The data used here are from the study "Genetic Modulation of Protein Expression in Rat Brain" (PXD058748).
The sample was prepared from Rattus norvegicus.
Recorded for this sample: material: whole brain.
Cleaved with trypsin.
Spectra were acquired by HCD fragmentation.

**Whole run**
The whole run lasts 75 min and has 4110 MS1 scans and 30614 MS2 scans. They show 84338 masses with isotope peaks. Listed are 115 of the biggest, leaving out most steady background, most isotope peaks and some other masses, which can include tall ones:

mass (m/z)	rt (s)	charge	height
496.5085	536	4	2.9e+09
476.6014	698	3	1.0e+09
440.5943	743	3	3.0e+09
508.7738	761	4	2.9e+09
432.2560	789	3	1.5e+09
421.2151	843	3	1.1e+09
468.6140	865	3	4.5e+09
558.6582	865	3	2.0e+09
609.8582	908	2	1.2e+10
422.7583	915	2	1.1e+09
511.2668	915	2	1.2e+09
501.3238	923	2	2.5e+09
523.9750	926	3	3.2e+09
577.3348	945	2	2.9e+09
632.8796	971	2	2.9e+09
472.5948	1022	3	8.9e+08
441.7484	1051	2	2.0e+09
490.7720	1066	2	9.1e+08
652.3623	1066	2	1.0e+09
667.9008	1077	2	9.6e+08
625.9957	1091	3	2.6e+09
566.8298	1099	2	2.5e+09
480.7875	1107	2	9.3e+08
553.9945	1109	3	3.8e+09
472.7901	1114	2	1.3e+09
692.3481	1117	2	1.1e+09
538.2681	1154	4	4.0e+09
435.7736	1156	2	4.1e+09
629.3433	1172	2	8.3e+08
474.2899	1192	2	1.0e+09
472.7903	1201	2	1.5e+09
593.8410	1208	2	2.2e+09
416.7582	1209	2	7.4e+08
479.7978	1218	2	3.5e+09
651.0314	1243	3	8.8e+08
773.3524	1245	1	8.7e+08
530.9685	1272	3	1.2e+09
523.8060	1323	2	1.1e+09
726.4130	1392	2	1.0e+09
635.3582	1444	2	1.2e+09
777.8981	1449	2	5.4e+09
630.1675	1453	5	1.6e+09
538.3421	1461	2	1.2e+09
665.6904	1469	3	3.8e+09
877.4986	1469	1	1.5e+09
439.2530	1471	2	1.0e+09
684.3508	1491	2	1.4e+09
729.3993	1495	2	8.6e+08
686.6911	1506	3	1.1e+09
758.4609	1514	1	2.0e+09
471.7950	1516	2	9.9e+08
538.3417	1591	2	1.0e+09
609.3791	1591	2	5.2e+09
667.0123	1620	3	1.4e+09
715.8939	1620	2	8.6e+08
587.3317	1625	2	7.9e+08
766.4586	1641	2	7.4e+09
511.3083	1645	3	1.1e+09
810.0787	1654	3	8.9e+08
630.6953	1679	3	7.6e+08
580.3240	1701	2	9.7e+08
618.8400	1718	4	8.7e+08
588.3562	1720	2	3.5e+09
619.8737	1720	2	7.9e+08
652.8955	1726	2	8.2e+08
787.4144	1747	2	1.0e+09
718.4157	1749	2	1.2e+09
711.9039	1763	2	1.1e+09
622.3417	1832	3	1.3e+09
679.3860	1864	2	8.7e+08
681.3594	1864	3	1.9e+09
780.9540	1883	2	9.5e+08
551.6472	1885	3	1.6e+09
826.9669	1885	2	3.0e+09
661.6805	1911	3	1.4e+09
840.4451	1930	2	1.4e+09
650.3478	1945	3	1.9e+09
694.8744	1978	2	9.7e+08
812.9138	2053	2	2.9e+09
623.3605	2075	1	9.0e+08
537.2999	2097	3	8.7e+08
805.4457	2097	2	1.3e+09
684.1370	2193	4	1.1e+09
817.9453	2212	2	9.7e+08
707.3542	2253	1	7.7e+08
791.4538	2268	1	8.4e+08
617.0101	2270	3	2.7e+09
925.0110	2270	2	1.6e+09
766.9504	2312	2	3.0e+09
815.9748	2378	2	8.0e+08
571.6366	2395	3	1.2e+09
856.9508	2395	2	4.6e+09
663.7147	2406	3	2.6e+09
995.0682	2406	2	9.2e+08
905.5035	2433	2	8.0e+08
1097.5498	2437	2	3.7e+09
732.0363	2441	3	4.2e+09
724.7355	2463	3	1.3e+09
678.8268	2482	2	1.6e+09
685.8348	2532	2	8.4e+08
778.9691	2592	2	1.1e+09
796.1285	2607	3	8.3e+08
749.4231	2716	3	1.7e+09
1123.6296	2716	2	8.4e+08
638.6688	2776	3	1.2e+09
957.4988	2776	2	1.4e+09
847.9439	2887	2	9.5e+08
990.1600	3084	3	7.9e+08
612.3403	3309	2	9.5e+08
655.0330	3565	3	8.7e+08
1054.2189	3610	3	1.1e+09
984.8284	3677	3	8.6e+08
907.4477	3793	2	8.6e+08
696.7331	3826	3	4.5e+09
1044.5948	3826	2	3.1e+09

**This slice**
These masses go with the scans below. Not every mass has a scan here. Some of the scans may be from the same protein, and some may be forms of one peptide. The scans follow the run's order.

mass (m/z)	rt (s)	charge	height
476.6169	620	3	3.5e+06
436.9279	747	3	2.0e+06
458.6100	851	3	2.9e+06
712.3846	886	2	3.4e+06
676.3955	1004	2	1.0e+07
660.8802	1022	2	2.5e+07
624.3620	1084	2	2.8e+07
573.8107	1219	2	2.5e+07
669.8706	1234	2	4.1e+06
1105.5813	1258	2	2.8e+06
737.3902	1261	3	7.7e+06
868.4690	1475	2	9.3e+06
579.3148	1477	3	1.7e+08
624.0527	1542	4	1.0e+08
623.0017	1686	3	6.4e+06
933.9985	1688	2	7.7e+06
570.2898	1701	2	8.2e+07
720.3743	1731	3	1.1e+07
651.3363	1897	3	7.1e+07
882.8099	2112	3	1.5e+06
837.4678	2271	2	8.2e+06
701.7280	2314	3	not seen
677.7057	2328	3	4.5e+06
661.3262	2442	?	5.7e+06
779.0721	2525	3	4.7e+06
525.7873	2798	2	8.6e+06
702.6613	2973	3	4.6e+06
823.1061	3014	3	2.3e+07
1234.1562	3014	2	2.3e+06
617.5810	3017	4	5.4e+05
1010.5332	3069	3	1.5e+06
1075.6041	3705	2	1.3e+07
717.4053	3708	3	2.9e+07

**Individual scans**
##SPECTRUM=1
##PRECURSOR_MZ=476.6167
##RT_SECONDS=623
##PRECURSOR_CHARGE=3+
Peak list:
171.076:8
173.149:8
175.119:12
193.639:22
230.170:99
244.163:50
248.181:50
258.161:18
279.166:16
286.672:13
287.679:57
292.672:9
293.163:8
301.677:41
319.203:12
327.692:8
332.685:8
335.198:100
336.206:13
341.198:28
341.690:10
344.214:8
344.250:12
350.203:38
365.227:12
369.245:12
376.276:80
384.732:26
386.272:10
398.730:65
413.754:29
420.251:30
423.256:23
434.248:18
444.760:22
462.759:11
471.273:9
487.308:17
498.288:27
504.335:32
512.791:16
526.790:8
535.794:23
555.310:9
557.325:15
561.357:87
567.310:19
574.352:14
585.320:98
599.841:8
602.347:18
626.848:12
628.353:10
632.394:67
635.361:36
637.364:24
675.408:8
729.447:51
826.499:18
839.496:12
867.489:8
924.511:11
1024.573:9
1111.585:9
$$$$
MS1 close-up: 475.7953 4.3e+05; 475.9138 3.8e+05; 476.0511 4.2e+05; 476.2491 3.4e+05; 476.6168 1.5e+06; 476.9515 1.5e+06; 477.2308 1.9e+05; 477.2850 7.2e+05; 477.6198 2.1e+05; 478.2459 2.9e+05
Ion assignments: 230.170 [intact tag] | 585.320 [b3-17] | 561.357 [y3] | 376.276 [y1] | 632.394 [y4] | 398.730 [b5^2] | 729.447 [y5] | 301.677 [b3^2] | 350.203 [b4^2] | 504.335 [y2] | 413.754 [y6^2] | 341.198 [b4-18^2] | 498.288 [b2-17] | 193.639 [b1^2] | 434.248 [b6^2] | 602.347 [b3] | 826.499 [y6] | 258.161 [b2^2] | 487.308 [y2-17] | 512.791 [y8-18^2] | 574.352 [a3] | 839.496 [a6] | 365.227 [y5^2] | 924.511 [b7] | 462.759 [b7^2] | 341.690 [b4-17^2] | 386.272 [b1] | 292.672 [b3-18^2] | 1024.573 [y8-18] | 526.790 [b8^2] | 293.163 [b3-17^2] | 867.489 [b6]
Peptide matches:
1. [TMT6plex]-RESPPAGQK[TMT6plex] (very high, 99%)

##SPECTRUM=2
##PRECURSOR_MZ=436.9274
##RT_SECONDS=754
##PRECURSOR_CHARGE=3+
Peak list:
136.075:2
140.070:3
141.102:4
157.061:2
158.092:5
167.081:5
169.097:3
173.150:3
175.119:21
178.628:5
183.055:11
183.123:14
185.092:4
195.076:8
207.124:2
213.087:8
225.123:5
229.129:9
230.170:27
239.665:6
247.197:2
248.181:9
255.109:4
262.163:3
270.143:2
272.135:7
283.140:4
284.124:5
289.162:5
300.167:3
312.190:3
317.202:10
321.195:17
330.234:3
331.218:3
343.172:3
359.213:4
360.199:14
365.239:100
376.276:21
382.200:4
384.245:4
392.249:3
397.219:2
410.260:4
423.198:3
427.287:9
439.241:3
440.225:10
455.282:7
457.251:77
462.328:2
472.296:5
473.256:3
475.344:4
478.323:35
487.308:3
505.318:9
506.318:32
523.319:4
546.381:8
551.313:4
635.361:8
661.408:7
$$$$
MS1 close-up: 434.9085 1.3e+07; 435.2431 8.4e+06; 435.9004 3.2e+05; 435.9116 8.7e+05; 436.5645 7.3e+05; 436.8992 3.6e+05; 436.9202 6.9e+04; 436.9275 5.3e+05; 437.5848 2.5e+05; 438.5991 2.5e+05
Ion assignments: 230.170 [intact tag] | 376.276 [y1] | 317.202 [b1] | 546.381 [y3] | 661.408 [y4] | 475.344 [y2] | 523.319 [a3] | 382.200 [b5^2] | 551.313 [b3]
Peptide matches:
1. [TMT6plex]-SPHPDAVK[TMT6plex] (high, 90%)

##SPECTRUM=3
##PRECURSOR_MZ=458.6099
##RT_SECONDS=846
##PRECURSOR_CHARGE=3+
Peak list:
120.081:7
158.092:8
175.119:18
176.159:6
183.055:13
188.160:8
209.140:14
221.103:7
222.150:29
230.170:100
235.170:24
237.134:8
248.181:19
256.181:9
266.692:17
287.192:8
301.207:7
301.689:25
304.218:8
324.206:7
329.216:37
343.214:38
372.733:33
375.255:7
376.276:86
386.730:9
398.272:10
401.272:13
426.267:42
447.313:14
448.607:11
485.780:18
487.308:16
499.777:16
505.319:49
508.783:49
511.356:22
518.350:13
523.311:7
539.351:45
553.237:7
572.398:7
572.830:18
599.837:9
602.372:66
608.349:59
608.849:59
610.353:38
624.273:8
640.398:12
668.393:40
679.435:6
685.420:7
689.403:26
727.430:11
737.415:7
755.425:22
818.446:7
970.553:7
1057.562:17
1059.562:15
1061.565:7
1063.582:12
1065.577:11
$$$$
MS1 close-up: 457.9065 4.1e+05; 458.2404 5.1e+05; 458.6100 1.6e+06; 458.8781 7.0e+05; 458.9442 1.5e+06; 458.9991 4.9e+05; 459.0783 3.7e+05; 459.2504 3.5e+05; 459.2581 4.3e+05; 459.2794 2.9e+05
Ion assignments: 230.170 [intact tag] | 376.276 [y1] | 602.372 [y3] | 505.319 [y2] | 539.351 [b3-17] | 426.267 [b2-17] | 668.393 [b4-17] | 343.214 [b4^2] | 222.150 [b2^2] | 689.403 [y4] | 301.689 [y3^2] | 755.425 [b5-17] | 487.308 [y2-18] | 499.777 [b7^2] | 386.730 [b5^2] | 287.192 [b1] | 685.420 [b4] | 818.446 [y5]
Peptide matches:
1. [TMT6plex]-GRIESPEK[TMT6plex] (very high, 99%)

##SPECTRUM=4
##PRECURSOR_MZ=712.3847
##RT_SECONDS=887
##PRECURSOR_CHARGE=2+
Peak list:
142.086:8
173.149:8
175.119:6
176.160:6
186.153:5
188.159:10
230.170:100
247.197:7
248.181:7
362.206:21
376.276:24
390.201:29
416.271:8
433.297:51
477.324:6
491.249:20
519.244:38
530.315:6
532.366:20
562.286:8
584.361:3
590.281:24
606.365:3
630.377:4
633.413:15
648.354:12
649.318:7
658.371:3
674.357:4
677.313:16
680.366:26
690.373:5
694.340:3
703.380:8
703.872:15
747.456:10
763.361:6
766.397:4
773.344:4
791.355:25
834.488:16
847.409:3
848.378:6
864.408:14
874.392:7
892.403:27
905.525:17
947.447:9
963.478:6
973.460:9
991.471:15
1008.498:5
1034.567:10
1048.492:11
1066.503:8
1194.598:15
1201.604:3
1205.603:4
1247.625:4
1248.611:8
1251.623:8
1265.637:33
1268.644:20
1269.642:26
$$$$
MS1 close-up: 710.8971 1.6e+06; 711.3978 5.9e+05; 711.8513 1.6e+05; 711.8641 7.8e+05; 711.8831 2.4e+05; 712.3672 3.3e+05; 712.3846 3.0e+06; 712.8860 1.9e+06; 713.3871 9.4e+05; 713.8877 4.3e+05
Ion assignments: 230.170 [intact tag] | 433.297 [y2] | 519.244 [b2] | 390.201 [b1] | 892.403 [b6] | 791.355 [b5] | 590.281 [b3] | 376.276 [y1] | 362.206 [a1] | 532.366 [y3] | 491.249 [a2] | 905.525 [y7] | 834.488 [y6] | 677.313 [b4] | 703.872 [parent-17^2] | 991.471 [b7] | 633.413 [y4] | 864.408 [a6] | 1048.492 [b8] | 1034.567 [y8] | 747.456 [y5] | 973.460 [b7-18] | 703.380 [parent-18^2] | 562.286 [a3] | 416.271 [y2-17] | 874.392 [b6-18] | 649.318 [a4] | 763.361 [a5] | 963.478 [a7] | 773.344 [b5-18]
Peptide matches:
1. [TMT6plex]-C[Carbamidomethyl]EASNTVGK[TMT6plex] (very high, 99%)

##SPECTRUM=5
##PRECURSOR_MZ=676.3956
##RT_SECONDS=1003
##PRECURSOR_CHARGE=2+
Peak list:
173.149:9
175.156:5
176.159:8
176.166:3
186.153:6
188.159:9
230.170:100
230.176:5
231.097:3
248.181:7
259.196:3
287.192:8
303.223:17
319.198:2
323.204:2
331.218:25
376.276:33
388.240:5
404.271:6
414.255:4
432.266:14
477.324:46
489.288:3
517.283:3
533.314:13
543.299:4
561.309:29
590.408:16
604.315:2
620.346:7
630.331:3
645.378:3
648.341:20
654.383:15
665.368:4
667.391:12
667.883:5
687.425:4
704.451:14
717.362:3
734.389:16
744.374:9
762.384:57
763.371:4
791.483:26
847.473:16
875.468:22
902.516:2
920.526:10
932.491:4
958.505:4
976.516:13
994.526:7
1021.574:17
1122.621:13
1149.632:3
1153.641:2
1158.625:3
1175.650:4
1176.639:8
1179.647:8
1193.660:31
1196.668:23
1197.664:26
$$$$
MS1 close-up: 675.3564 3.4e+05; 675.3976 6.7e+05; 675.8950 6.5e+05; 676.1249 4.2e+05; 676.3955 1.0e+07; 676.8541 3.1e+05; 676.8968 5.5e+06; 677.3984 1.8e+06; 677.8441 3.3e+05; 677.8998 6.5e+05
Ion assignments: 230.170 [intact tag] | 762.384 [b5] | 477.324 [y2] | 376.276 [y1] | 561.309 [b3] | 791.483 [y5] | 331.218 [b1] | 875.468 [b6] | 648.341 [b4] | 1021.574 [y7] | 303.223 [a1] | 734.389 [a5] | 590.408 [y3] | 847.473 [a6] | 432.266 [b2] | 704.451 [y4] | 533.314 [a3] | 976.516 [b7] | 667.391 [parent-18^2] | 920.526 [y6] | 744.374 [b5-18] | 620.346 [a4] | 404.271 [a2] | 667.883 [parent-17^2] | 687.425 [y4-17] | 958.505 [b7-18] | 543.299 [b3-18] | 414.255 [b2-18] | 231.097 [internal-TE] | 630.331 [b4-18] | 902.516 [y6-18]
Peptide matches:
1. [TMT6plex]-TTESNITK[TMT6plex] (very high, 99%)

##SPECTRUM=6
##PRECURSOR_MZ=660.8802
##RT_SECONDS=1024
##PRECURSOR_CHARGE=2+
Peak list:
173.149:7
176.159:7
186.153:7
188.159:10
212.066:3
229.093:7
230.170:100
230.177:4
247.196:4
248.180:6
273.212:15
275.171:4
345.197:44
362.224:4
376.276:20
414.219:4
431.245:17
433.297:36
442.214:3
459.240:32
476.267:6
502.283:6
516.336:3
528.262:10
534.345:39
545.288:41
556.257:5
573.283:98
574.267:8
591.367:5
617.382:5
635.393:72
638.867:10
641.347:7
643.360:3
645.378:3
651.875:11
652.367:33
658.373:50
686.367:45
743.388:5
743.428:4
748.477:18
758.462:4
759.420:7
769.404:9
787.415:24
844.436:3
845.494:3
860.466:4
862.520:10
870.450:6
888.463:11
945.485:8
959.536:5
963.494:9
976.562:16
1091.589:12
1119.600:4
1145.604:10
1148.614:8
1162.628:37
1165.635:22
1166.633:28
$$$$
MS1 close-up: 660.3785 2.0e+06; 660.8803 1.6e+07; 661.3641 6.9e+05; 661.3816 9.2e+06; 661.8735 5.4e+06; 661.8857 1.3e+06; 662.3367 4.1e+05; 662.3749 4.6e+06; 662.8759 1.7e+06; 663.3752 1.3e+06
Ion assignments: 230.170 [intact tag] | 573.283 [b3] | 635.393 [y4] | 658.373 [a4] | 686.367 [b4] | 345.197 [b1] | 545.288 [a3] | 534.345 [y3] | 433.297 [y2] | 652.367 [parent-17^2] | 459.240 [b2] | 787.415 [b5] | 376.276 [y1] | 748.477 [y5] | 431.245 [a2] | 976.562 [y7] | 888.463 [b6] | 651.875 [parent-18^2] | 862.520 [y6] | 769.404 [b5-18] | 945.485 [b7] | 759.420 [a5] | 229.093 [internal-NN] | 870.450 [b6-18] | 556.257 [b3-17] | 617.382 [y4-18] | 959.536 [y7-17] | 860.466 [a6] | 516.336 [y3-18] | 845.494 [y6-17] | 442.214 [b2-17]
Peptide matches:
1. [TMT6plex]-DNNITTGK[TMT6plex] (low, 60%)
2. [TMT6plex]-DNNLTTGK[TMT6plex] (very low, 35%)
I/L variants: identical fragment masses.

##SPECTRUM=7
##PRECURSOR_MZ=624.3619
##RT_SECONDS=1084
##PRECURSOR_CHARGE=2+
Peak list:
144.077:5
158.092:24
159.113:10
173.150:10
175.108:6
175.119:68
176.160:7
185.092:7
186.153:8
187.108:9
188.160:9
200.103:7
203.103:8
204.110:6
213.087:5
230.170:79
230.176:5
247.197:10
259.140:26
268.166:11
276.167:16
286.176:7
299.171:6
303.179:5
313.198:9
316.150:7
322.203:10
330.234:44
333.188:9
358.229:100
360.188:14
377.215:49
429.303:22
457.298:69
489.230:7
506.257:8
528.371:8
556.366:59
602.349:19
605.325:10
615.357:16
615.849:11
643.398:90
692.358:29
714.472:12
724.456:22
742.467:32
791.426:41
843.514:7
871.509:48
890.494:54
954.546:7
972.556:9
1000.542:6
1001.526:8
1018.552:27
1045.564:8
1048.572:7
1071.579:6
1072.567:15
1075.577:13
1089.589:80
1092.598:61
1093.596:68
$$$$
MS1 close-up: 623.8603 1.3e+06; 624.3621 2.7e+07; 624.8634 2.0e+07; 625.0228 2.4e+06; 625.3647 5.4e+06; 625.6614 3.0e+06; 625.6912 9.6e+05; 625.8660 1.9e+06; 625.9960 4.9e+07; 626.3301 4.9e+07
Ion assignments: 358.229 [b1] | 643.398 [b4] | 230.170 [intact tag] | 457.298 [b2] | 175.119 [y1] | 556.366 [b3] | 890.494 [y8] | 377.215 [y3] | 871.509 [b6] | 330.234 [a1] | 791.426 [y7] | 742.467 [b5] | 692.358 [y6] | 259.140 [y2-17] | 158.092 [y1-17] | 724.456 [b5-18] | 429.303 [a2] | 615.357 [parent-18^2] | 276.167 [y2] | 360.188 [y3-17] | 714.472 [a5] | 615.849 [parent-17^2] | 268.166 [internal-VVS-18] | 605.325 [y5] | 159.113 [internal-VS-28] | 187.108 [internal-VS] | 972.556 [b7] | 203.103 [internal-TT] | 506.257 [y4] | 528.371 [a3] | 489.230 [y4-17] | 185.092 [internal-TT-18] | 286.176 [internal-VVS] | 843.514 [a6] | 316.150 [internal-SVE] | 954.546 [b7-18] | 175.108 [internal-TT-28]
Peptide matches:
1. [TMT6plex]-QVVSVETTR (very high, 99%)

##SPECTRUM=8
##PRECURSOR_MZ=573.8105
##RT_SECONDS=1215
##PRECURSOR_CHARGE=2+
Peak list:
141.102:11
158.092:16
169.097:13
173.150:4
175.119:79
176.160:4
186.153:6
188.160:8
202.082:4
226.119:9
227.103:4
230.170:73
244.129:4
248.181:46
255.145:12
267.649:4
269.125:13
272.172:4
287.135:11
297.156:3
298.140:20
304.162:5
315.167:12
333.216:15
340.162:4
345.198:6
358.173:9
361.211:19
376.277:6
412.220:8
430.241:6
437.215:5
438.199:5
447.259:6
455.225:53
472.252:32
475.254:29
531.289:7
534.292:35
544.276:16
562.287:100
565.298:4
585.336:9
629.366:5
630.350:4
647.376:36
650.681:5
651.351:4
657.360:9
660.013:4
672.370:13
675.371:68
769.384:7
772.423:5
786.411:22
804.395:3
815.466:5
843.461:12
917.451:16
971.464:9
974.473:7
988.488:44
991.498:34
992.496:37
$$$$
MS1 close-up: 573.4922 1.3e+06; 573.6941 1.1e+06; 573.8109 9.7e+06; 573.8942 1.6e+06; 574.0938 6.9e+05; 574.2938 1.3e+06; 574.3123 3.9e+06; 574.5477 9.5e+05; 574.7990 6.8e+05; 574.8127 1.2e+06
Ion assignments: 562.287 [b3] | 175.119 [y1] | 230.170 [intact tag] | 675.371 [b4] | 455.225 [y4-17] | 647.376 [a4] | 534.292 [a3] | 472.252 [y4] | 475.254 [b2] | 786.411 [y7] | 298.140 [internal-PAE] | 361.211 [b1] | 158.092 [y1-17] | 544.276 [b3-18] | 333.216 [a1] | 672.370 [y6] | 169.097 [internal-PA] | 315.167 [internal-NSL] | 843.461 [b6] | 141.102 [internal-PA-28] | 287.135 [y2-17] | 585.336 [y5] | 358.173 [y3-17] | 657.360 [b4-18] | 412.220 [internal-NSLP] | 769.384 [y7-17] | 447.259 [a2] | 815.466 [a6] | 772.423 [b5] | 304.162 [y2] | 565.298 [parent-17^2] | 202.082 [internal-NS] | 297.156 [internal-NSL-18]
Peptide matches:
1. [TMT6plex]-MNSLPAER (very high, 99%)

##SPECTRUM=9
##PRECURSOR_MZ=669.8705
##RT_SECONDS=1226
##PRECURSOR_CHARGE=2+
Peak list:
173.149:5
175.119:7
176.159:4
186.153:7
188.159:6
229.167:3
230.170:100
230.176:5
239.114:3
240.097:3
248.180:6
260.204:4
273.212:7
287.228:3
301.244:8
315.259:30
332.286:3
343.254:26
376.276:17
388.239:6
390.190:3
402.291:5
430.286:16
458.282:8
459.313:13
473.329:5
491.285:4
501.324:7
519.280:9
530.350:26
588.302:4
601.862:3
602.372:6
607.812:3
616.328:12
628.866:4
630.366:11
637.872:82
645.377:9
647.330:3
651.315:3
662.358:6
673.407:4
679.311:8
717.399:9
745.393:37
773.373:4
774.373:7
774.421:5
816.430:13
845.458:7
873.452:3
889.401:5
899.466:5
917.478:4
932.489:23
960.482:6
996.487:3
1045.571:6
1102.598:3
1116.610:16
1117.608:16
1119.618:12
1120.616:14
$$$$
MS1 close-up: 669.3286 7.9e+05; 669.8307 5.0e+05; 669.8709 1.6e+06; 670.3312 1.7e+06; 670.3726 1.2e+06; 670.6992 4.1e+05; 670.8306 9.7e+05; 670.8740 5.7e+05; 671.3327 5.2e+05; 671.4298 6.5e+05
Ion assignments: 230.170 [intact tag] | 637.872 [parent-64^2] | 745.393 [b5] | 315.259 [a1] | 530.350 [y3-64] | 343.254 [b1] | 932.489 [y7-64] | 376.276 [y1] | 430.286 [b2] | 816.430 [b6] | 459.313 [y2-64] | 630.366 [b4] | 645.377 [y4-64] | 717.399 [a5] | 501.324 [b3] | 845.458 [y6-64] | 602.372 [a4] | 402.291 [a2] | 473.329 [a3] | 899.466 [b7-64] | 774.421 [y5-64] | 996.487 [y7]
Peptide matches:
1. [TMT6plex]-ISAEDAM[Oxidation]K[TMT6plex] (very high, 99%)

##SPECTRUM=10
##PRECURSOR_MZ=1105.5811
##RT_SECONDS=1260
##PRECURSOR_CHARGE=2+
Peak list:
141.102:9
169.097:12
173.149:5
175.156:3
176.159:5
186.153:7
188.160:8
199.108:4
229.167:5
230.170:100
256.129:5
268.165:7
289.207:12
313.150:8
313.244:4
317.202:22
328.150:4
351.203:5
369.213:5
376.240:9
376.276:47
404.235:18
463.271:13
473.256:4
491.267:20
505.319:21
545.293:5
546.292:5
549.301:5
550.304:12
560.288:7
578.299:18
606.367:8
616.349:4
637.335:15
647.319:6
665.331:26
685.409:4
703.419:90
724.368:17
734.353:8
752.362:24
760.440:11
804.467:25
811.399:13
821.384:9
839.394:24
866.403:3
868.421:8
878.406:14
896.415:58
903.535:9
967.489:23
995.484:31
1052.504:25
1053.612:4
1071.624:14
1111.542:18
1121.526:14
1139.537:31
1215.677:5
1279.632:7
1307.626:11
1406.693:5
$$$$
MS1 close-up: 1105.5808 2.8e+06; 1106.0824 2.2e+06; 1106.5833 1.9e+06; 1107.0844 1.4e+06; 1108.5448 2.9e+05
Ion assignments: 230.170 [intact tag] | 703.419 [y4] | 896.415 [b8] | 376.276 [y1] | 995.484 [b9] | 1139.537 [b11] | 665.331 [b5] | 1052.504 [b10] | 804.467 [y5] | 752.362 [b6] | 839.394 [b7] | 967.489 [a9] | 317.202 [b1] | 505.319 [y2] | 491.267 [b3] | 1111.542 [a11] | 404.235 [b2] | 578.299 [b4] | 724.368 [a6] | 637.335 [a5] | 1071.624 [y8] | 1121.526 [b11-18] | 878.406 [b8-18] | 463.271 [a3] | 811.399 [a7] | 550.304 [a4] | 289.207 [a1] | 169.097 [internal-PA] | 1307.626 [b13] | 141.102 [internal-PA-28] | 376.240 [a2] | 821.384 [b7-18] | 903.535 [y6] | 868.421 [a8] | 606.367 [y3] | 734.353 [b6-18] | 313.150 [internal-GSPA] | 1279.632 [a13] | 268.165 [internal-PAV] | 560.288 [b4-18] | 647.319 [b5-18] | 1215.677 [y10] | 256.129 [internal-SPA] | 369.213 [internal-PAVT] | 1406.693 [b14] | 473.256 [b3-18] | 685.409 [y4-18] | 199.108 [internal-TP] | 1053.612 [y8-18] | 328.150 [internal-PTE]
Peptide matches:
1. [TMT6plex]-SSSSSSSGVGSPAVTPTEK[TMT6plex] (very high, 99%)

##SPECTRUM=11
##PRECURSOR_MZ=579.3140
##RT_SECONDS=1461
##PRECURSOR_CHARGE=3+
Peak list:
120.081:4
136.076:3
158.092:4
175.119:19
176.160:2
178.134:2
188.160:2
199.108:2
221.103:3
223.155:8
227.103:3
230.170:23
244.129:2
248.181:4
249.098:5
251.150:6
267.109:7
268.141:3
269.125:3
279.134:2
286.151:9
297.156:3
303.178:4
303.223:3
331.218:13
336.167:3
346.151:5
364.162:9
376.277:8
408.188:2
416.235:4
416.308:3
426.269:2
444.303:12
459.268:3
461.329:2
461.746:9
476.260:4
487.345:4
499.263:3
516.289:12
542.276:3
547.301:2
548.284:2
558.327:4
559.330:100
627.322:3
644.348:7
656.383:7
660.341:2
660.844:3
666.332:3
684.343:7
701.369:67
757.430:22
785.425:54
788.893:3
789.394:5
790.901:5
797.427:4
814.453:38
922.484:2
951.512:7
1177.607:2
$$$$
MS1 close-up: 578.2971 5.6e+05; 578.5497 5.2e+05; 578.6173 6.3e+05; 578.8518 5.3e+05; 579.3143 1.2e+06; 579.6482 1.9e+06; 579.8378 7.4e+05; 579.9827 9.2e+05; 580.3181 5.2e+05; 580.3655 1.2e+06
Ion assignments: 559.330 [b3] | 701.369 [y7] | 785.425 [b5] | 814.453 [y8] | 230.170 [intact tag] | 757.430 [a5] | 175.119 [y1] | 331.218 [b1] | 444.303 [b2] | 516.289 [y5] | 364.162 [internal-PEH] | 286.151 [y2-17] | 461.746 [b6^2] | 223.155 [internal-HL-28] | 684.343 [y7-17] | 644.348 [y6] | 951.512 [y9] | 656.383 [b4] | 267.109 [internal-EH] | 251.150 [internal-HL] | 249.098 [internal-EH-18] | 346.151 [internal-PEH-18] | 476.260 [y9^2] | 158.092 [y1-17] | 303.178 [y2] | 797.427 [y8-17] | 227.103 [internal-PE] | 303.223 [a1] | 499.263 [y5-17] | 627.322 [y6-17] | 416.308 [a2] | 459.268 [y4] | 199.108 [internal-PE-28] | 922.484 [b6] | 1177.607 [y11]
Peptide matches:
1. [TMT6plex]-TLDPEHLGQGGVQR (very high, 99%)

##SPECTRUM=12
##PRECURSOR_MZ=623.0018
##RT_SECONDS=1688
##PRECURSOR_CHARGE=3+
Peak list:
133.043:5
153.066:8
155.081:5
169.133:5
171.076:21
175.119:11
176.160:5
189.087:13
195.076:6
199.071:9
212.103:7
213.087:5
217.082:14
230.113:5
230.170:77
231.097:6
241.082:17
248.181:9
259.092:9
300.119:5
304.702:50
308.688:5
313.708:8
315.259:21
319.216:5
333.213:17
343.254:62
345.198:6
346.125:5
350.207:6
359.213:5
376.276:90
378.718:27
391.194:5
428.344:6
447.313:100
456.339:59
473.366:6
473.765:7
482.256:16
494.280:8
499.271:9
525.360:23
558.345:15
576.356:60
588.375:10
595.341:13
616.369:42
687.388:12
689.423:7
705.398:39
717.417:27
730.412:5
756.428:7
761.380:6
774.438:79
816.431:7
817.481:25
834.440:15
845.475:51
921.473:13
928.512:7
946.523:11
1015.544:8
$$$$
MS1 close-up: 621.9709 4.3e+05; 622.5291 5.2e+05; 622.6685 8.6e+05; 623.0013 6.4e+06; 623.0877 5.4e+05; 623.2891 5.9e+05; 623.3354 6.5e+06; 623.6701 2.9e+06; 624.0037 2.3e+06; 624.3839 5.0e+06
Ion assignments: 447.313 [y2] | 376.276 [y1] | 774.438 [b5] | 230.170 [intact tag] | 343.254 [b1] | 576.356 [y3] | 456.339 [b2] | 845.475 [b6] | 616.369 [b3] | 705.398 [y4] | 717.417 [b4] | 817.481 [a6] | 171.076 [internal-TS-18] | 315.259 [a1] | 241.082 [internal-EE-18] | 834.440 [y5] | 558.345 [y3-18] | 217.082 [internal-SE] | 189.087 [internal-TS] | 921.473 [y6] | 687.388 [y4-18] | 946.523 [b7] | 588.375 [a3] | 259.092 [internal-EE] | 199.071 [internal-SE-18] | 1015.544 [b8-18] | 816.431 [y5-18] | 689.423 [a4] | 756.428 [b5-18] | 212.103 [internal-TGA-18] | 928.512 [b7-18] | 428.344 [a2] | 231.097 [internal-EE-28] | 346.125 [internal-SEE] | 230.113 [internal-TGA] | 133.043 [Imm-C(cam)]
Peptide matches:
1. [TMT6plex]-IIC[Carbamidomethyl]TGATSEEEAK[TMT6plex] (very high, 99%)

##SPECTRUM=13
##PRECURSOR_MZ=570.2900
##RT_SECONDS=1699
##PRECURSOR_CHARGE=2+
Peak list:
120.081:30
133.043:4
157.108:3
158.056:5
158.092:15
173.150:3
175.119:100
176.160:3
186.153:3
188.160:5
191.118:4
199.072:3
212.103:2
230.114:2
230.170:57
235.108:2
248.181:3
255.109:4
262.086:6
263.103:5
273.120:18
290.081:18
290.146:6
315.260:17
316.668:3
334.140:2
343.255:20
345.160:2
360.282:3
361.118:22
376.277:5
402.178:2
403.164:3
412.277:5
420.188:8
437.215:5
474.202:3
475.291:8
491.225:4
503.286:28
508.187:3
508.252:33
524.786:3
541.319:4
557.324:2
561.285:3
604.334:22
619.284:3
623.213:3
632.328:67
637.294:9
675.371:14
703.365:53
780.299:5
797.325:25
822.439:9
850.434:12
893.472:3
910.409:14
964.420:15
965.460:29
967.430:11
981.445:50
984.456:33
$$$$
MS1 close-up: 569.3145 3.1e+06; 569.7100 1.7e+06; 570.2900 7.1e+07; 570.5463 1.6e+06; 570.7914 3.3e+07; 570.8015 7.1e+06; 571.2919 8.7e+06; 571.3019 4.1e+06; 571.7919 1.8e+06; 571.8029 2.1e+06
Ion assignments: 175.119 [y1] | 632.328 [b3] | 230.170 [intact tag] | 703.365 [b4] | 508.252 [y4] | 120.081 [Imm-F] | 965.460 [b6] | 503.286 [b2] | 797.325 [y6] | 604.334 [a3] | 361.118 [internal-C[Carbamidomethyl]EA] | 343.255 [b1] | 273.120 [y2-17] | 290.081 [internal-C[Carbamidomethyl]E] | 315.260 [a1] | 158.092 [y1-17] | 675.371 [a4] | 850.434 [b5] | 822.439 [a5] | 637.294 [y5] | 420.188 [y3-17] | 475.291 [a2] | 290.146 [y2] | 262.086 [internal-C[Carbamidomethyl]E-28] | 263.103 [internal-FD] | 780.299 [y6-17] | 437.215 [y3] | 491.225 [y4-17] | 133.043 [Imm-C(cam)] | 561.285 [parent-18^2] | 508.187 [internal-C[Carbamidomethyl]EAF] | 619.284 [y5-18] | 157.108 [y1-18] | 334.140 [internal-AFD] | 235.108 [internal-FD-28]
Peptide matches:
1. [TMT6plex]-LC[Carbamidomethyl]EAFDR (very high, 99%)

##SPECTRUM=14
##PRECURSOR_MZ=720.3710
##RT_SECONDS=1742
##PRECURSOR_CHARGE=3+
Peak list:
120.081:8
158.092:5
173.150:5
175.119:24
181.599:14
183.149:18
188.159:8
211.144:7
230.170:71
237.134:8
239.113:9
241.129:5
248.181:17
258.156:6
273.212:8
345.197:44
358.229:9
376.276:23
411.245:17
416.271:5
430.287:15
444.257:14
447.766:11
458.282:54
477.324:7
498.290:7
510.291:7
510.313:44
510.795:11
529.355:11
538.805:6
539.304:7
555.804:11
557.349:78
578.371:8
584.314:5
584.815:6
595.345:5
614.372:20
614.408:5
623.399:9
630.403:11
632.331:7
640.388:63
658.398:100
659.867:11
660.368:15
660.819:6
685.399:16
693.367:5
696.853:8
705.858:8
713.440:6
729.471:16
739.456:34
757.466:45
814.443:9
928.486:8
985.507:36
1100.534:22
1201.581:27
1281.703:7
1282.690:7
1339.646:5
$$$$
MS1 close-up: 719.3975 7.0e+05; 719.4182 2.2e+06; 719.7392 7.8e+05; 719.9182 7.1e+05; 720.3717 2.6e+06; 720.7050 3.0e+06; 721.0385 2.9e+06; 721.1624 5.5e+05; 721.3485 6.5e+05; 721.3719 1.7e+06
Ion assignments: 658.398 [b4] | 557.349 [b3] | 230.170 [intact tag] | 640.388 [b4-18] | 458.282 [b2] | 757.466 [b5] | 345.197 [b1] | 985.507 [y9-64] | 739.456 [b5-18] | 1201.581 [y11-64] | 175.119 [y1] | 1100.534 [y10-64] | 729.471 [a5] | 685.399 [y6-64] | 430.287 [a2] | 444.257 [y4-64] | 529.355 [a3] | 447.766 [b6^2] | 630.403 [a4] | 555.804 [b8^2] | 814.443 [y7-64] | 239.113 [internal-HT] | 696.853 [b11-18^2] | 237.134 [internal-VH] | 928.486 [y8-64] | 705.858 [b11^2] | 498.290 [b7^2] | 632.331 [b10-18^2] | 258.156 [y2-64] | 584.815 [b9^2 iso1] | 584.314 [b9^2] | 158.092 [y1-17]
Peptide matches:
1. [TMT6plex]-DLVTVHTDGNEQLSVM[Oxidation]R (very high, 99%)

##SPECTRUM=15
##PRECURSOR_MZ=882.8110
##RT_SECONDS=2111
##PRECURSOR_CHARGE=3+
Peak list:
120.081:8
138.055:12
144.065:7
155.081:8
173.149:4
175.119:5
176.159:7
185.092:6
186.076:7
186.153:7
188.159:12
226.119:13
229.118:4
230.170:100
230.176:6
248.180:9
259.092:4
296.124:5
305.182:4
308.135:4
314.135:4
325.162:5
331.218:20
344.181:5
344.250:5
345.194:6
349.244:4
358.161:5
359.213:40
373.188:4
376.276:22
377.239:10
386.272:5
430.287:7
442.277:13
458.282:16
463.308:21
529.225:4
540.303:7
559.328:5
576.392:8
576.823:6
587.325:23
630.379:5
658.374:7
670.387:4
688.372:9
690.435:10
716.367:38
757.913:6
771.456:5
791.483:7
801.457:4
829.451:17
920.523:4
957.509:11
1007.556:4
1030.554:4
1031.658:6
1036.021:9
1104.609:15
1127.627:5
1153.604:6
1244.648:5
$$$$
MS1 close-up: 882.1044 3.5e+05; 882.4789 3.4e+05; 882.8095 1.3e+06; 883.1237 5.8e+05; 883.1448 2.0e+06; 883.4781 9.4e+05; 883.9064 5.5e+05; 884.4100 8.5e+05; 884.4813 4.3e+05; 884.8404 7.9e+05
Ion assignments: 230.170 [intact tag] | 359.213 [b1] | 716.367 [b4] | 587.325 [b3] | 376.276 [y1] | 463.308 [y2] | 331.218 [a1] | 829.451 [b5] | 458.282 [b2] | 1104.609 [y8] | 226.119 [internal-PGA] | 957.509 [b6] | 690.435 [y4] | 688.372 [a4] | 1036.021 [b17^2] | 155.081 [internal-PG] | 120.081 [Imm-F] | 576.392 [y3] | 430.287 [a2] | 791.483 [y5] | 1153.604 [b8-17] | 185.092 [internal-PS] | 296.124 [internal-PSE-18] | 559.328 [a3] | 358.161 [internal-VEE] | 314.135 [internal-PSE] | 229.118 [internal-VE] | 801.457 [a5] | 373.188 [internal-PGAF] | 920.523 [y6] | 259.092 [internal-EE] | 1007.556 [y7] | 529.225 [internal-PSETN] | 1030.554 [y17^2]
Peptide matches:
1. [TMT6plex]-EVEELQGRPGAFPSETNLSK[TMT6plex] (very high, 99%)

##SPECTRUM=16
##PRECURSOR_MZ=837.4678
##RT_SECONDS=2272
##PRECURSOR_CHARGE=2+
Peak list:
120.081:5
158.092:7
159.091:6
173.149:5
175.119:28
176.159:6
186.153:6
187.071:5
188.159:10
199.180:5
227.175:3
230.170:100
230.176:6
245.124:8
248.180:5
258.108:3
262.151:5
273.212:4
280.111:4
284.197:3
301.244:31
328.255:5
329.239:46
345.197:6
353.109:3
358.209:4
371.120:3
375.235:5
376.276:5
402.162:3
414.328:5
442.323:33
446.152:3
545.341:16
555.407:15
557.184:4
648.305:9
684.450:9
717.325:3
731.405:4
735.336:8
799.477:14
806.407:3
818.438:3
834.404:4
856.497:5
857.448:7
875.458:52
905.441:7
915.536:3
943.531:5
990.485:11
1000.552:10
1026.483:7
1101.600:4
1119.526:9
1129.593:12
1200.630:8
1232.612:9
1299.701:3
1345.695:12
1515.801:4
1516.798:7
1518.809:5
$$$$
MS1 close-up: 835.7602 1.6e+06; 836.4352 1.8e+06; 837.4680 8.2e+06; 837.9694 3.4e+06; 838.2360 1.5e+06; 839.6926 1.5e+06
Ion assignments: 230.170 [intact tag] | 875.458 [y9] | 329.239 [b1] | 442.323 [b2] | 301.244 [a1] | 175.119 [y1] | 545.341 [y5] | 555.407 [b3] | 799.477 [b5] | 1345.695 [y13] | 1129.593 [b9] | 990.485 [y10] | 1000.552 [b8] | 1232.612 [y12] | 1119.526 [y11] | 684.450 [b4] | 245.124 [y2-17] | 1200.630 [b10] | 158.092 [y1-17] | 857.448 [y9-18] | 943.531 [b7] | 262.151 [y2] | 187.071 [internal-GE] | 856.497 [b6] | 375.235 [y3] | 199.180 [internal-LI-28] | 414.328 [a2] | 358.209 [y3-17] | 1101.600 [a9] | 731.405 [y7] | 258.108 [internal-GEA] | 227.175 [internal-LI] | 1299.701 [b11] | 818.438 [y8] | 284.197 [internal-AVL] | 915.536 [a7]
Peptide matches:
1. [TMT6plex]-VLIEDGSGEAVLSR (very high, 99%)

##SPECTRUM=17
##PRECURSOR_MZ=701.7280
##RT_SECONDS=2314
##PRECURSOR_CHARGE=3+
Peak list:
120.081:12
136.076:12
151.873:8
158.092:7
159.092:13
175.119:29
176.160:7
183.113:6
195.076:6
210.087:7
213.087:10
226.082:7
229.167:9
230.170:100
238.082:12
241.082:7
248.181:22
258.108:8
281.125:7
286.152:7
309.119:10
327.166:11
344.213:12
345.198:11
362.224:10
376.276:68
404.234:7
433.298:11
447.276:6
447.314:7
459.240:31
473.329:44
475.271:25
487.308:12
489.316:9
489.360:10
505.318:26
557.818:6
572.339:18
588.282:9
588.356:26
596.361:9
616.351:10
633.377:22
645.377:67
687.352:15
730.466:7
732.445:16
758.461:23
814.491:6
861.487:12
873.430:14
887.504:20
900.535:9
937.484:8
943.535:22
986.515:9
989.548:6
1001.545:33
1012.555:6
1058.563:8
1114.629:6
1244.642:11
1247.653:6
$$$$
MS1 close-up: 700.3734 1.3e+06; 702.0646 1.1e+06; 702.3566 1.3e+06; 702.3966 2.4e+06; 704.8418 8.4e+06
Ion assignments: 230.170 [intact tag] | 376.276 [y1] | 645.377 [b5] | 1001.545 [b8] | 588.356 [b4] | 505.318 [y2] | 475.271 [b3] | 758.461 [b6] | 633.377 [y3] | 887.504 [b7] | 732.445 [y4] | 861.487 [y5] | 487.308 [y2-18] | 616.351 [y3-17] | 404.234 [b2] | 730.466 [a6] | 989.548 [y6] | 447.276 [a3] | 1114.629 [b9]
Peptide matches:
1. [TMT6plex]-SSAIGIENIQEVQEK[TMT6plex] (very high, 99%)

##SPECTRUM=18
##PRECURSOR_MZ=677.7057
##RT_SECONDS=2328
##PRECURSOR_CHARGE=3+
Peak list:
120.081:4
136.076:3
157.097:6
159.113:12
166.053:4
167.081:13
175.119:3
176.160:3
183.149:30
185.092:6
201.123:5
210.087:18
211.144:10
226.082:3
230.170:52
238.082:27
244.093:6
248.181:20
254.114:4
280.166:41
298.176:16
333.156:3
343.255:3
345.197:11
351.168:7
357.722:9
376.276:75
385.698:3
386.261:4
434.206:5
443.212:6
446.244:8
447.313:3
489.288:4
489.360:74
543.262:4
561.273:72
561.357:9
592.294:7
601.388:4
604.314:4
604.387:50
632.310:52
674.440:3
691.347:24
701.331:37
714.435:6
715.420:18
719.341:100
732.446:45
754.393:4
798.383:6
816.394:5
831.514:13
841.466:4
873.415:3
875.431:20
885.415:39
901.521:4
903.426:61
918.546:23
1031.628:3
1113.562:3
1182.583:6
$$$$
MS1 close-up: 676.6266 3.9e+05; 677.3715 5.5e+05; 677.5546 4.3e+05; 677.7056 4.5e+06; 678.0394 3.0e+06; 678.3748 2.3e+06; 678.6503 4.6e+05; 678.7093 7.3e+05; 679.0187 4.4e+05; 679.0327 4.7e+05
Ion assignments: 719.341 [b5] | 376.276 [y1] | 489.360 [y2] | 561.273 [b3] | 903.426 [b7] | 632.310 [b4] | 230.170 [intact tag] | 604.387 [y3] | 732.446 [y4] | 280.166 [internal-SPL-18] | 885.415 [b7-18] | 701.331 [b5-18] | 183.149 [internal-PL-28] | 691.347 [a5] | 918.546 [y6] | 875.431 [a7] | 715.420 [y4-17] | 298.176 [internal-SPL] | 167.081 [internal-SP-18] | 831.514 [y5] | 345.197 [b1] | 211.144 [internal-PL] | 357.722 [y4-18^2] | 446.244 [b2] | 157.097 [internal-SP-28] | 244.093 [internal-QD] | 185.092 [internal-SP] | 798.383 [b6-18] | 1182.583 [b10-18] | 714.435 [y4-18] | 816.394 [b6] | 201.123 [internal-LS] | 604.314 [a4] | 543.262 [b3-18] | 901.521 [y6-17] | 1031.628 [y7] | 1113.562 [b9]
Peptide matches:
1. [TMT6plex]-DTDASPSPLSVQDLK[TMT6plex] (very high, 99%)

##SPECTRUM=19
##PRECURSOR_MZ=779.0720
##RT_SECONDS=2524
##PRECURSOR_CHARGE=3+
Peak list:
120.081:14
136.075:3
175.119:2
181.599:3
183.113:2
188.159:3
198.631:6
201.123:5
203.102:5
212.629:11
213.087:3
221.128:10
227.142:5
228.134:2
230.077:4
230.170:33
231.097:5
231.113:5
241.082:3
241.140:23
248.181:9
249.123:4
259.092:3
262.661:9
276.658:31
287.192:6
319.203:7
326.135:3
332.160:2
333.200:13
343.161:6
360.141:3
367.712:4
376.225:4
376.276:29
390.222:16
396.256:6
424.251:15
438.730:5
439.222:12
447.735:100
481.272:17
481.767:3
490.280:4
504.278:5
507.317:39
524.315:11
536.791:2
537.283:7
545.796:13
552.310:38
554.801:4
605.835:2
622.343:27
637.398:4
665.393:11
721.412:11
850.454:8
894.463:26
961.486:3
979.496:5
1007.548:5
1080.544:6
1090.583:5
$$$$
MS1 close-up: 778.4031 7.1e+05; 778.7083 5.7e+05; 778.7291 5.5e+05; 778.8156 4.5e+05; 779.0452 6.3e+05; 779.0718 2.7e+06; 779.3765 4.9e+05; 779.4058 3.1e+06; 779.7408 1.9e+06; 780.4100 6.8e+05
Ion assignments: 447.735 [b7^2] | 507.317 [y2] | 552.310 [b4] | 230.170 [intact tag] | 276.658 [b4^2] | 376.276 [y1] | 622.343 [y3] | 894.463 [b7] | 241.140 [b3^2] | 481.272 [b3] | 390.222 [b6^2] | 424.251 [b2] | 120.081 [Imm-F] | 545.796 [b9-18^2] | 333.200 [b5^2] | 439.222 [b7-17^2] | 721.412 [y4] | 524.315 [a4] | 665.393 [b5] | 212.629 [b2^2] | 221.128 [internal-TF-28] | 850.454 [y5] | 1080.544 [y7] | 396.256 [a2] | 343.161 [internal-LND] | 287.192 [b1] | 504.278 [b8^2] | 231.113 [internal-TF-18] | 1007.548 [b8] | 438.730 [b7-18^2] | 979.496 [y6] | 1090.583 [b9-18] | 231.097 [internal-TE] | 203.102 [internal-TE-28] | 637.398 [a5] | 554.801 [b9^2] | 230.077 [internal-ND] | 249.123 [internal-TF] | 241.082 [internal-EE-18] | 360.141 [internal-TEE] | 259.092 [internal-EE] | 961.486 [y6-18] | 213.087 [internal-TE-18] | 228.134 [internal-LN]
Peptide matches:
1. [TMT6plex]-GHGALNDLTFTEEVDMK[TMT6plex] (very high, 99%)

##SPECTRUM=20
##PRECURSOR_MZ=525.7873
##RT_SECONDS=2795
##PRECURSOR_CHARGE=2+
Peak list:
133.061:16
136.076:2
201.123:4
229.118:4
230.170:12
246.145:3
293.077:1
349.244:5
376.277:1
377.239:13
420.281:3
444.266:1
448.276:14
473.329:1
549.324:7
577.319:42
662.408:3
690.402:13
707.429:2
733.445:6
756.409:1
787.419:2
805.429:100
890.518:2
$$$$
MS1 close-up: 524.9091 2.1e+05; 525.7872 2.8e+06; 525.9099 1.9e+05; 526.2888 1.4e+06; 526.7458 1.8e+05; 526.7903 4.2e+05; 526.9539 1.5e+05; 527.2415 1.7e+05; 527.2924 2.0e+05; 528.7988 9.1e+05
Ion assignments: 805.429 [b5] | 577.319 [b3] | 133.061 [y1] | 448.276 [b2] | 690.402 [b4] | 377.239 [b1] | 230.170 [intact tag] | 549.324 [a3] | 349.244 [a1] | 229.118 [y2-17] | 662.408 [a4] | 420.281 [a2] | 246.145 [y2] | 787.419 [b5-18]
Peptide matches:
1. [TMT6plex]-FAELDIN (very high, 99%)

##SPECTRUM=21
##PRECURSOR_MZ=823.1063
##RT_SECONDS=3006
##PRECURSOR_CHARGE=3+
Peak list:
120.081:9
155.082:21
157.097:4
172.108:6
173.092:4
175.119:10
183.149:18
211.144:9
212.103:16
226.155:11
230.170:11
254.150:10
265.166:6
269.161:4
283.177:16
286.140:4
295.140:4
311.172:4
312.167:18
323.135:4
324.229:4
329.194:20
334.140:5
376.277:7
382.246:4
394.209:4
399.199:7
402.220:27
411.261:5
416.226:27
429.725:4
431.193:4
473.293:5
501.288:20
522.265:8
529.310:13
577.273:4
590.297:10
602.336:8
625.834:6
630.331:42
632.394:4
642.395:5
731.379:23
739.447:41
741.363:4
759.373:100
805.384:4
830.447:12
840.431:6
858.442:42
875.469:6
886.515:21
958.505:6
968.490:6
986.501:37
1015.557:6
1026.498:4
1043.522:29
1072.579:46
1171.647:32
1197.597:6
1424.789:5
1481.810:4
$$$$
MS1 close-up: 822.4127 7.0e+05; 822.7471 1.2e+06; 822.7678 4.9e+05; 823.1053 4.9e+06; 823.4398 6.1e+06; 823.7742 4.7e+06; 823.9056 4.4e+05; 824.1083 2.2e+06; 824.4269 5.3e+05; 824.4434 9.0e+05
Ion assignments: 759.373 [b5] | 1072.579 [y10] | 630.331 [b4] | 858.442 [b6] | 739.447 [y7] | 986.501 [b7] | 1171.647 [y11] | 1043.522 [b8] | 402.220 [b2] | 416.226 [y4] | 731.379 [a5] | 155.082 [internal-GP] | 886.515 [y8] | 501.288 [b3] | 329.194 [y3] | 312.167 [y3-17] | 183.149 [internal-PI-28] | 212.103 [internal-GPG] | 529.310 [y5] | 830.447 [a6] | 230.170 [intact tag] | 254.150 [internal-PGV] | 175.119 [y1] | 211.144 [internal-PI] | 120.081 [Imm-F] | 602.336 [a4] | 399.199 [y4-17] | 1015.557 [y9] | 958.505 [a7] | 1197.597 [b10] | 840.431 [b6-18] | 968.490 [b7-18] | 334.140 [internal-GEF] | 473.293 [a3] | 642.395 [y6] | 411.261 [internal-PIIS] | 1424.789 [y14] | 157.097 [internal-GV] | 1026.498 [b8-17] | 311.172 [internal-GPGV] | 741.363 [b5-18] | 431.193 [internal-GEFP] | 286.140 [internal-VGE] | 324.229 [internal-PII] | 1481.810 [y15]
Peptide matches:
1. [TMT6plex]-GDVEEVQGPGVVGEFPIISPGR (very high, 99%)

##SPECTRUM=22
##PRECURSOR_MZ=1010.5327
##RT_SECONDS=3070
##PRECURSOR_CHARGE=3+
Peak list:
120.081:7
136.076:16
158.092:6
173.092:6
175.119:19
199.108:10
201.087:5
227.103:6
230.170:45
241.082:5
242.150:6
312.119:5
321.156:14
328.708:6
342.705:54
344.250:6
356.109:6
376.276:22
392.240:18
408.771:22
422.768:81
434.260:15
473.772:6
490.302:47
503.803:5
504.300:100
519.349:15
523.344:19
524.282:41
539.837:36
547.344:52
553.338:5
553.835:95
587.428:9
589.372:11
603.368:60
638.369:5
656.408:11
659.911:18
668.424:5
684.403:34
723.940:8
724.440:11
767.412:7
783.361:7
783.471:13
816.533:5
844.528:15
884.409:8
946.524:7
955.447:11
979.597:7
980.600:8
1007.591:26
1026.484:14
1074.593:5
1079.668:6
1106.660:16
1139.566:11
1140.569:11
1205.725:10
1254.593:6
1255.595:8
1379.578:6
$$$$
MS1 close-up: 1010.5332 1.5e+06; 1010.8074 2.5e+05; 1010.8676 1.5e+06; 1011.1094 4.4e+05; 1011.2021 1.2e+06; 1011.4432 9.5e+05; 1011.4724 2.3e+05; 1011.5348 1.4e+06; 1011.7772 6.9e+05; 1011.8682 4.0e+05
Ion assignments: 504.300 [b4^2] | 553.835 [b5^2] | 422.768 [b3^2] | 603.368 [b6^2] | 230.170 [intact tag] | 524.282 [y4] | 1007.591 [b4] | 175.119 [y1] | 659.911 [b7^2] | 1106.660 [b5] | 136.076 [Imm-Y] | 844.528 [b3] | 321.156 [y2-17] | 1026.484 [y10] | 1140.569 [y11 iso1] | 1139.566 [y11] | 724.440 [b8^2 iso1] | 955.447 [y9] | 1205.725 [b6] | 587.428 [b1] | 980.600 [a4 iso1] | 1255.595 [y12 iso1] | 723.940 [b8^2] | 884.409 [y8] | 979.597 [a4] | 783.361 [y7] | 242.150 [internal-IQ] | 158.092 [y1-17] | 1254.593 [y12] | 173.092 [internal-AT] | 201.087 [internal-AE] | 816.533 [a3]
Peptide matches:
1. [TMT6plex]-K[TMT6plex]QEYVVIQAEEDLAATSGDSVYR (very high, 99%)

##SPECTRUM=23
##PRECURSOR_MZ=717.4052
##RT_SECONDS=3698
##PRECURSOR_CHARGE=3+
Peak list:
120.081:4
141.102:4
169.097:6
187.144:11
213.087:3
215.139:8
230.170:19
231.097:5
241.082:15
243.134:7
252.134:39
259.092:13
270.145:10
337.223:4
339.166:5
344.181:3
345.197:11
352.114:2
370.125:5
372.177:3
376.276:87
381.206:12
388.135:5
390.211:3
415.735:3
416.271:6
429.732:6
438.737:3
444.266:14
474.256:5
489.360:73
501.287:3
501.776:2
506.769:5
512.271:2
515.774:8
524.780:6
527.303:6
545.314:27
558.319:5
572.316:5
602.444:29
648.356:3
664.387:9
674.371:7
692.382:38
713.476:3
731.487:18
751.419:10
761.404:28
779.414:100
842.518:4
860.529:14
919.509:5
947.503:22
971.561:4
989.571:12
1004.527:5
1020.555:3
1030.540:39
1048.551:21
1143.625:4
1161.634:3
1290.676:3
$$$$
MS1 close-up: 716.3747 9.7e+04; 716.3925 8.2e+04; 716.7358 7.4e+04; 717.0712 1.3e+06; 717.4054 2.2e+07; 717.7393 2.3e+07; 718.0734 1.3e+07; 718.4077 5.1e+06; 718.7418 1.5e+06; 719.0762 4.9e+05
Ion assignments: 779.414 [b5] | 376.276 [y1] | 489.360 [y2] | 1030.540 [b8-18] | 252.134 [internal-PAT-18] | 692.382 [b4] | 602.444 [y3] | 761.404 [b5-18] | 545.314 [b3] | 947.503 [b7] | 1048.551 [b8] | 230.170 [intact tag] | 731.487 [y4] | 241.082 [internal-EE-18] | 444.266 [b2] | 860.529 [y5] | 259.092 [internal-EE] | 989.571 [y6] | 345.197 [b1] | 187.144 [internal-TI-28] | 270.145 [internal-PAT] | 751.419 [a5] | 664.387 [a4] | 215.139 [internal-TI] | 243.134 [internal-IE] | 674.371 [b4-18] | 527.303 [b3-18] | 416.271 [a2] | 169.097 [internal-PA] | 919.509 [a7] | 370.125 [internal-EEE-18] | 231.097 [internal-EE-28] | 388.135 [internal-EEE] | 141.102 [internal-PA-28] | 971.561 [y6-18] | 1143.625 [b9-18] | 120.081 [Imm-F] | 842.518 [y5-18] | 372.177 [internal-IEE] | 1020.555 [a8] | 1161.634 [b9] | 344.181 [internal-TIE] | 1290.676 [b10] | 713.476 [y4-18] | 512.271 [internal-PATIE]
Peptide matches:
1. [TMT6plex]-DVTFSPATIEEELIK[TMT6plex] (very high, 99%)

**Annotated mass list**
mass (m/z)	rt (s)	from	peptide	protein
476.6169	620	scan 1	[TMT6plex]-RESPPAGQK[TMT6plex]	Rap1gap
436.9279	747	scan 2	[TMT6plex]-SPHPDAVK[TMT6plex]	Rap1gap
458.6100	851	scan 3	[TMT6plex]-GRIESPEK[TMT6plex]	Srgap3
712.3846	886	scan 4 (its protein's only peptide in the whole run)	[TMT6plex]-C[Carbamidomethyl]EASNTVGK[TMT6plex]	Cadm1 (rests on one peptide)
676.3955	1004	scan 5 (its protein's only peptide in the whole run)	[TMT6plex]-TTESNITK[TMT6plex]	Dzip3 (rests on one peptide)
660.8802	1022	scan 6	[TMT6plex]-DNNITTGK[TMT6plex] (I or L uncertain)	Ctps2
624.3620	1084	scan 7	[TMT6plex]-QVVSVETTR	Eml1
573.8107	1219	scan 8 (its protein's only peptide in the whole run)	[TMT6plex]-MNSLPAER	Nmt1 (rests on one peptide)
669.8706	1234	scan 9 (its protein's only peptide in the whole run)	[TMT6plex]-ISAEDAM[Oxidation]K[TMT6plex]	Cdk16 (rests on one peptide)
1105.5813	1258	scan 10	[TMT6plex]-SSSSSSSGVGSPAVTPTEK[TMT6plex]	Srgap3
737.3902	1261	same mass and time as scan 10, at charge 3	[TMT6plex]-SSSSSSSGVGSPAVTPTEK[TMT6plex]	Srgap3
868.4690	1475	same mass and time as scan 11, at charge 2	[TMT6plex]-TLDPEHLGQGGVQR	a variant or close relative of C3
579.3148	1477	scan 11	[TMT6plex]-TLDPEHLGQGGVQR	a variant or close relative of C3
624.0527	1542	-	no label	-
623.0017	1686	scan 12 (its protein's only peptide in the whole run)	[TMT6plex]-IIC[Carbamidomethyl]TGATSEEEAK[TMT6plex]	TATA box-binding protein-like 1 (A6JUP5) (rests on one peptide)
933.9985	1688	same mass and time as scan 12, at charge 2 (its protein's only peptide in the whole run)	[TMT6plex]-IIC[Carbamidomethyl]TGATSEEEAK[TMT6plex]	TATA box-binding protein-like 1 (A6JUP5) (rests on one peptide)
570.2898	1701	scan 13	[TMT6plex]-LC[Carbamidomethyl]EAFDR	Mpp1
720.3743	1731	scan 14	[TMT6plex]-DLVTVHTDGNEQLSVM[Oxidation]R	Eml1
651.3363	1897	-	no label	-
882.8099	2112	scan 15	[TMT6plex]-EVEELQGRPGAFPSETNLSK[TMT6plex]	Ubr3
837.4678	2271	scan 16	[TMT6plex]-VLIEDGSGEAVLSR	C3
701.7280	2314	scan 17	[TMT6plex]-SSAIGIENIQEVQEK[TMT6plex]	Rap1gap
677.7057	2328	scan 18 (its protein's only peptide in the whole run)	[TMT6plex]-DTDASPSPLSVQDLK[TMT6plex]	Sugp1 (rests on one peptide)
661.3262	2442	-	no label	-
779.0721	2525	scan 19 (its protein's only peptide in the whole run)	[TMT6plex]-GHGALNDLTFTEEVDMK[TMT6plex]	Itih3 (rests on one peptide)
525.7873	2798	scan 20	[TMT6plex]-FAELDIN	Ctps2
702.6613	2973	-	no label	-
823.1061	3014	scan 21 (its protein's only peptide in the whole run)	[TMT6plex]-GDVEEVQGPGVVGEFPIISPGR	Fbxo3 (rests on one peptide)
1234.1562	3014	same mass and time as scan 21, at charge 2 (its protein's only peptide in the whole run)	[TMT6plex]-GDVEEVQGPGVVGEFPIISPGR	Fbxo3 (rests on one peptide)
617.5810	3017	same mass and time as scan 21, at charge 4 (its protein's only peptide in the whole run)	[TMT6plex]-GDVEEVQGPGVVGEFPIISPGR	Fbxo3 (rests on one peptide)
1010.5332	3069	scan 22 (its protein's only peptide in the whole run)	[TMT6plex]-K[TMT6plex]QEYVVIQAEEDLAATSGDSVYR	Enpep (rests on one peptide)
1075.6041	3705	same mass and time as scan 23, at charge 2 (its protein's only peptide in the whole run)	[TMT6plex]-DVTFSPATIEEELIK[TMT6plex]	Manf (rests on one peptide)
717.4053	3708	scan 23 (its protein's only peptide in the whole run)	[TMT6plex]-DVTFSPATIEEELIK[TMT6plex]	Manf (rests on one peptide)

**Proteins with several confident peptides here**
- Scans 1, 2 and 17: 3 peptides of Rap1 GTPase-activating protein (Rap1gap, A0A8I5ZN32). These scans cover residues 588-611 and 721-728 of its 753 residues.
- Scans 3 and 10: 2 peptides of SLIT-ROBO Rho GTPase activating protein 3 (Srgap3, A0A8I6GHT9). These scans cover residues 909-916 and 1073-1091 of its 1104 residues.
- Scans 6 and 20: 2 peptides of CTP synthase 2 (Ctps2, Q5U2N0). These scans cover residues 85-92 and 580-586 of its 586 residues.
- Scans 7 and 14: 2 peptides of Echinoderm microtubule-associated protein-like 1 (Eml1, Q4V8C3). These scans cover residues 616-632 and 705-713 of its 814 residues.
- Scans 11 and 16: 2 peptides of Complement C3 (C3, P01026) or of its close relatives.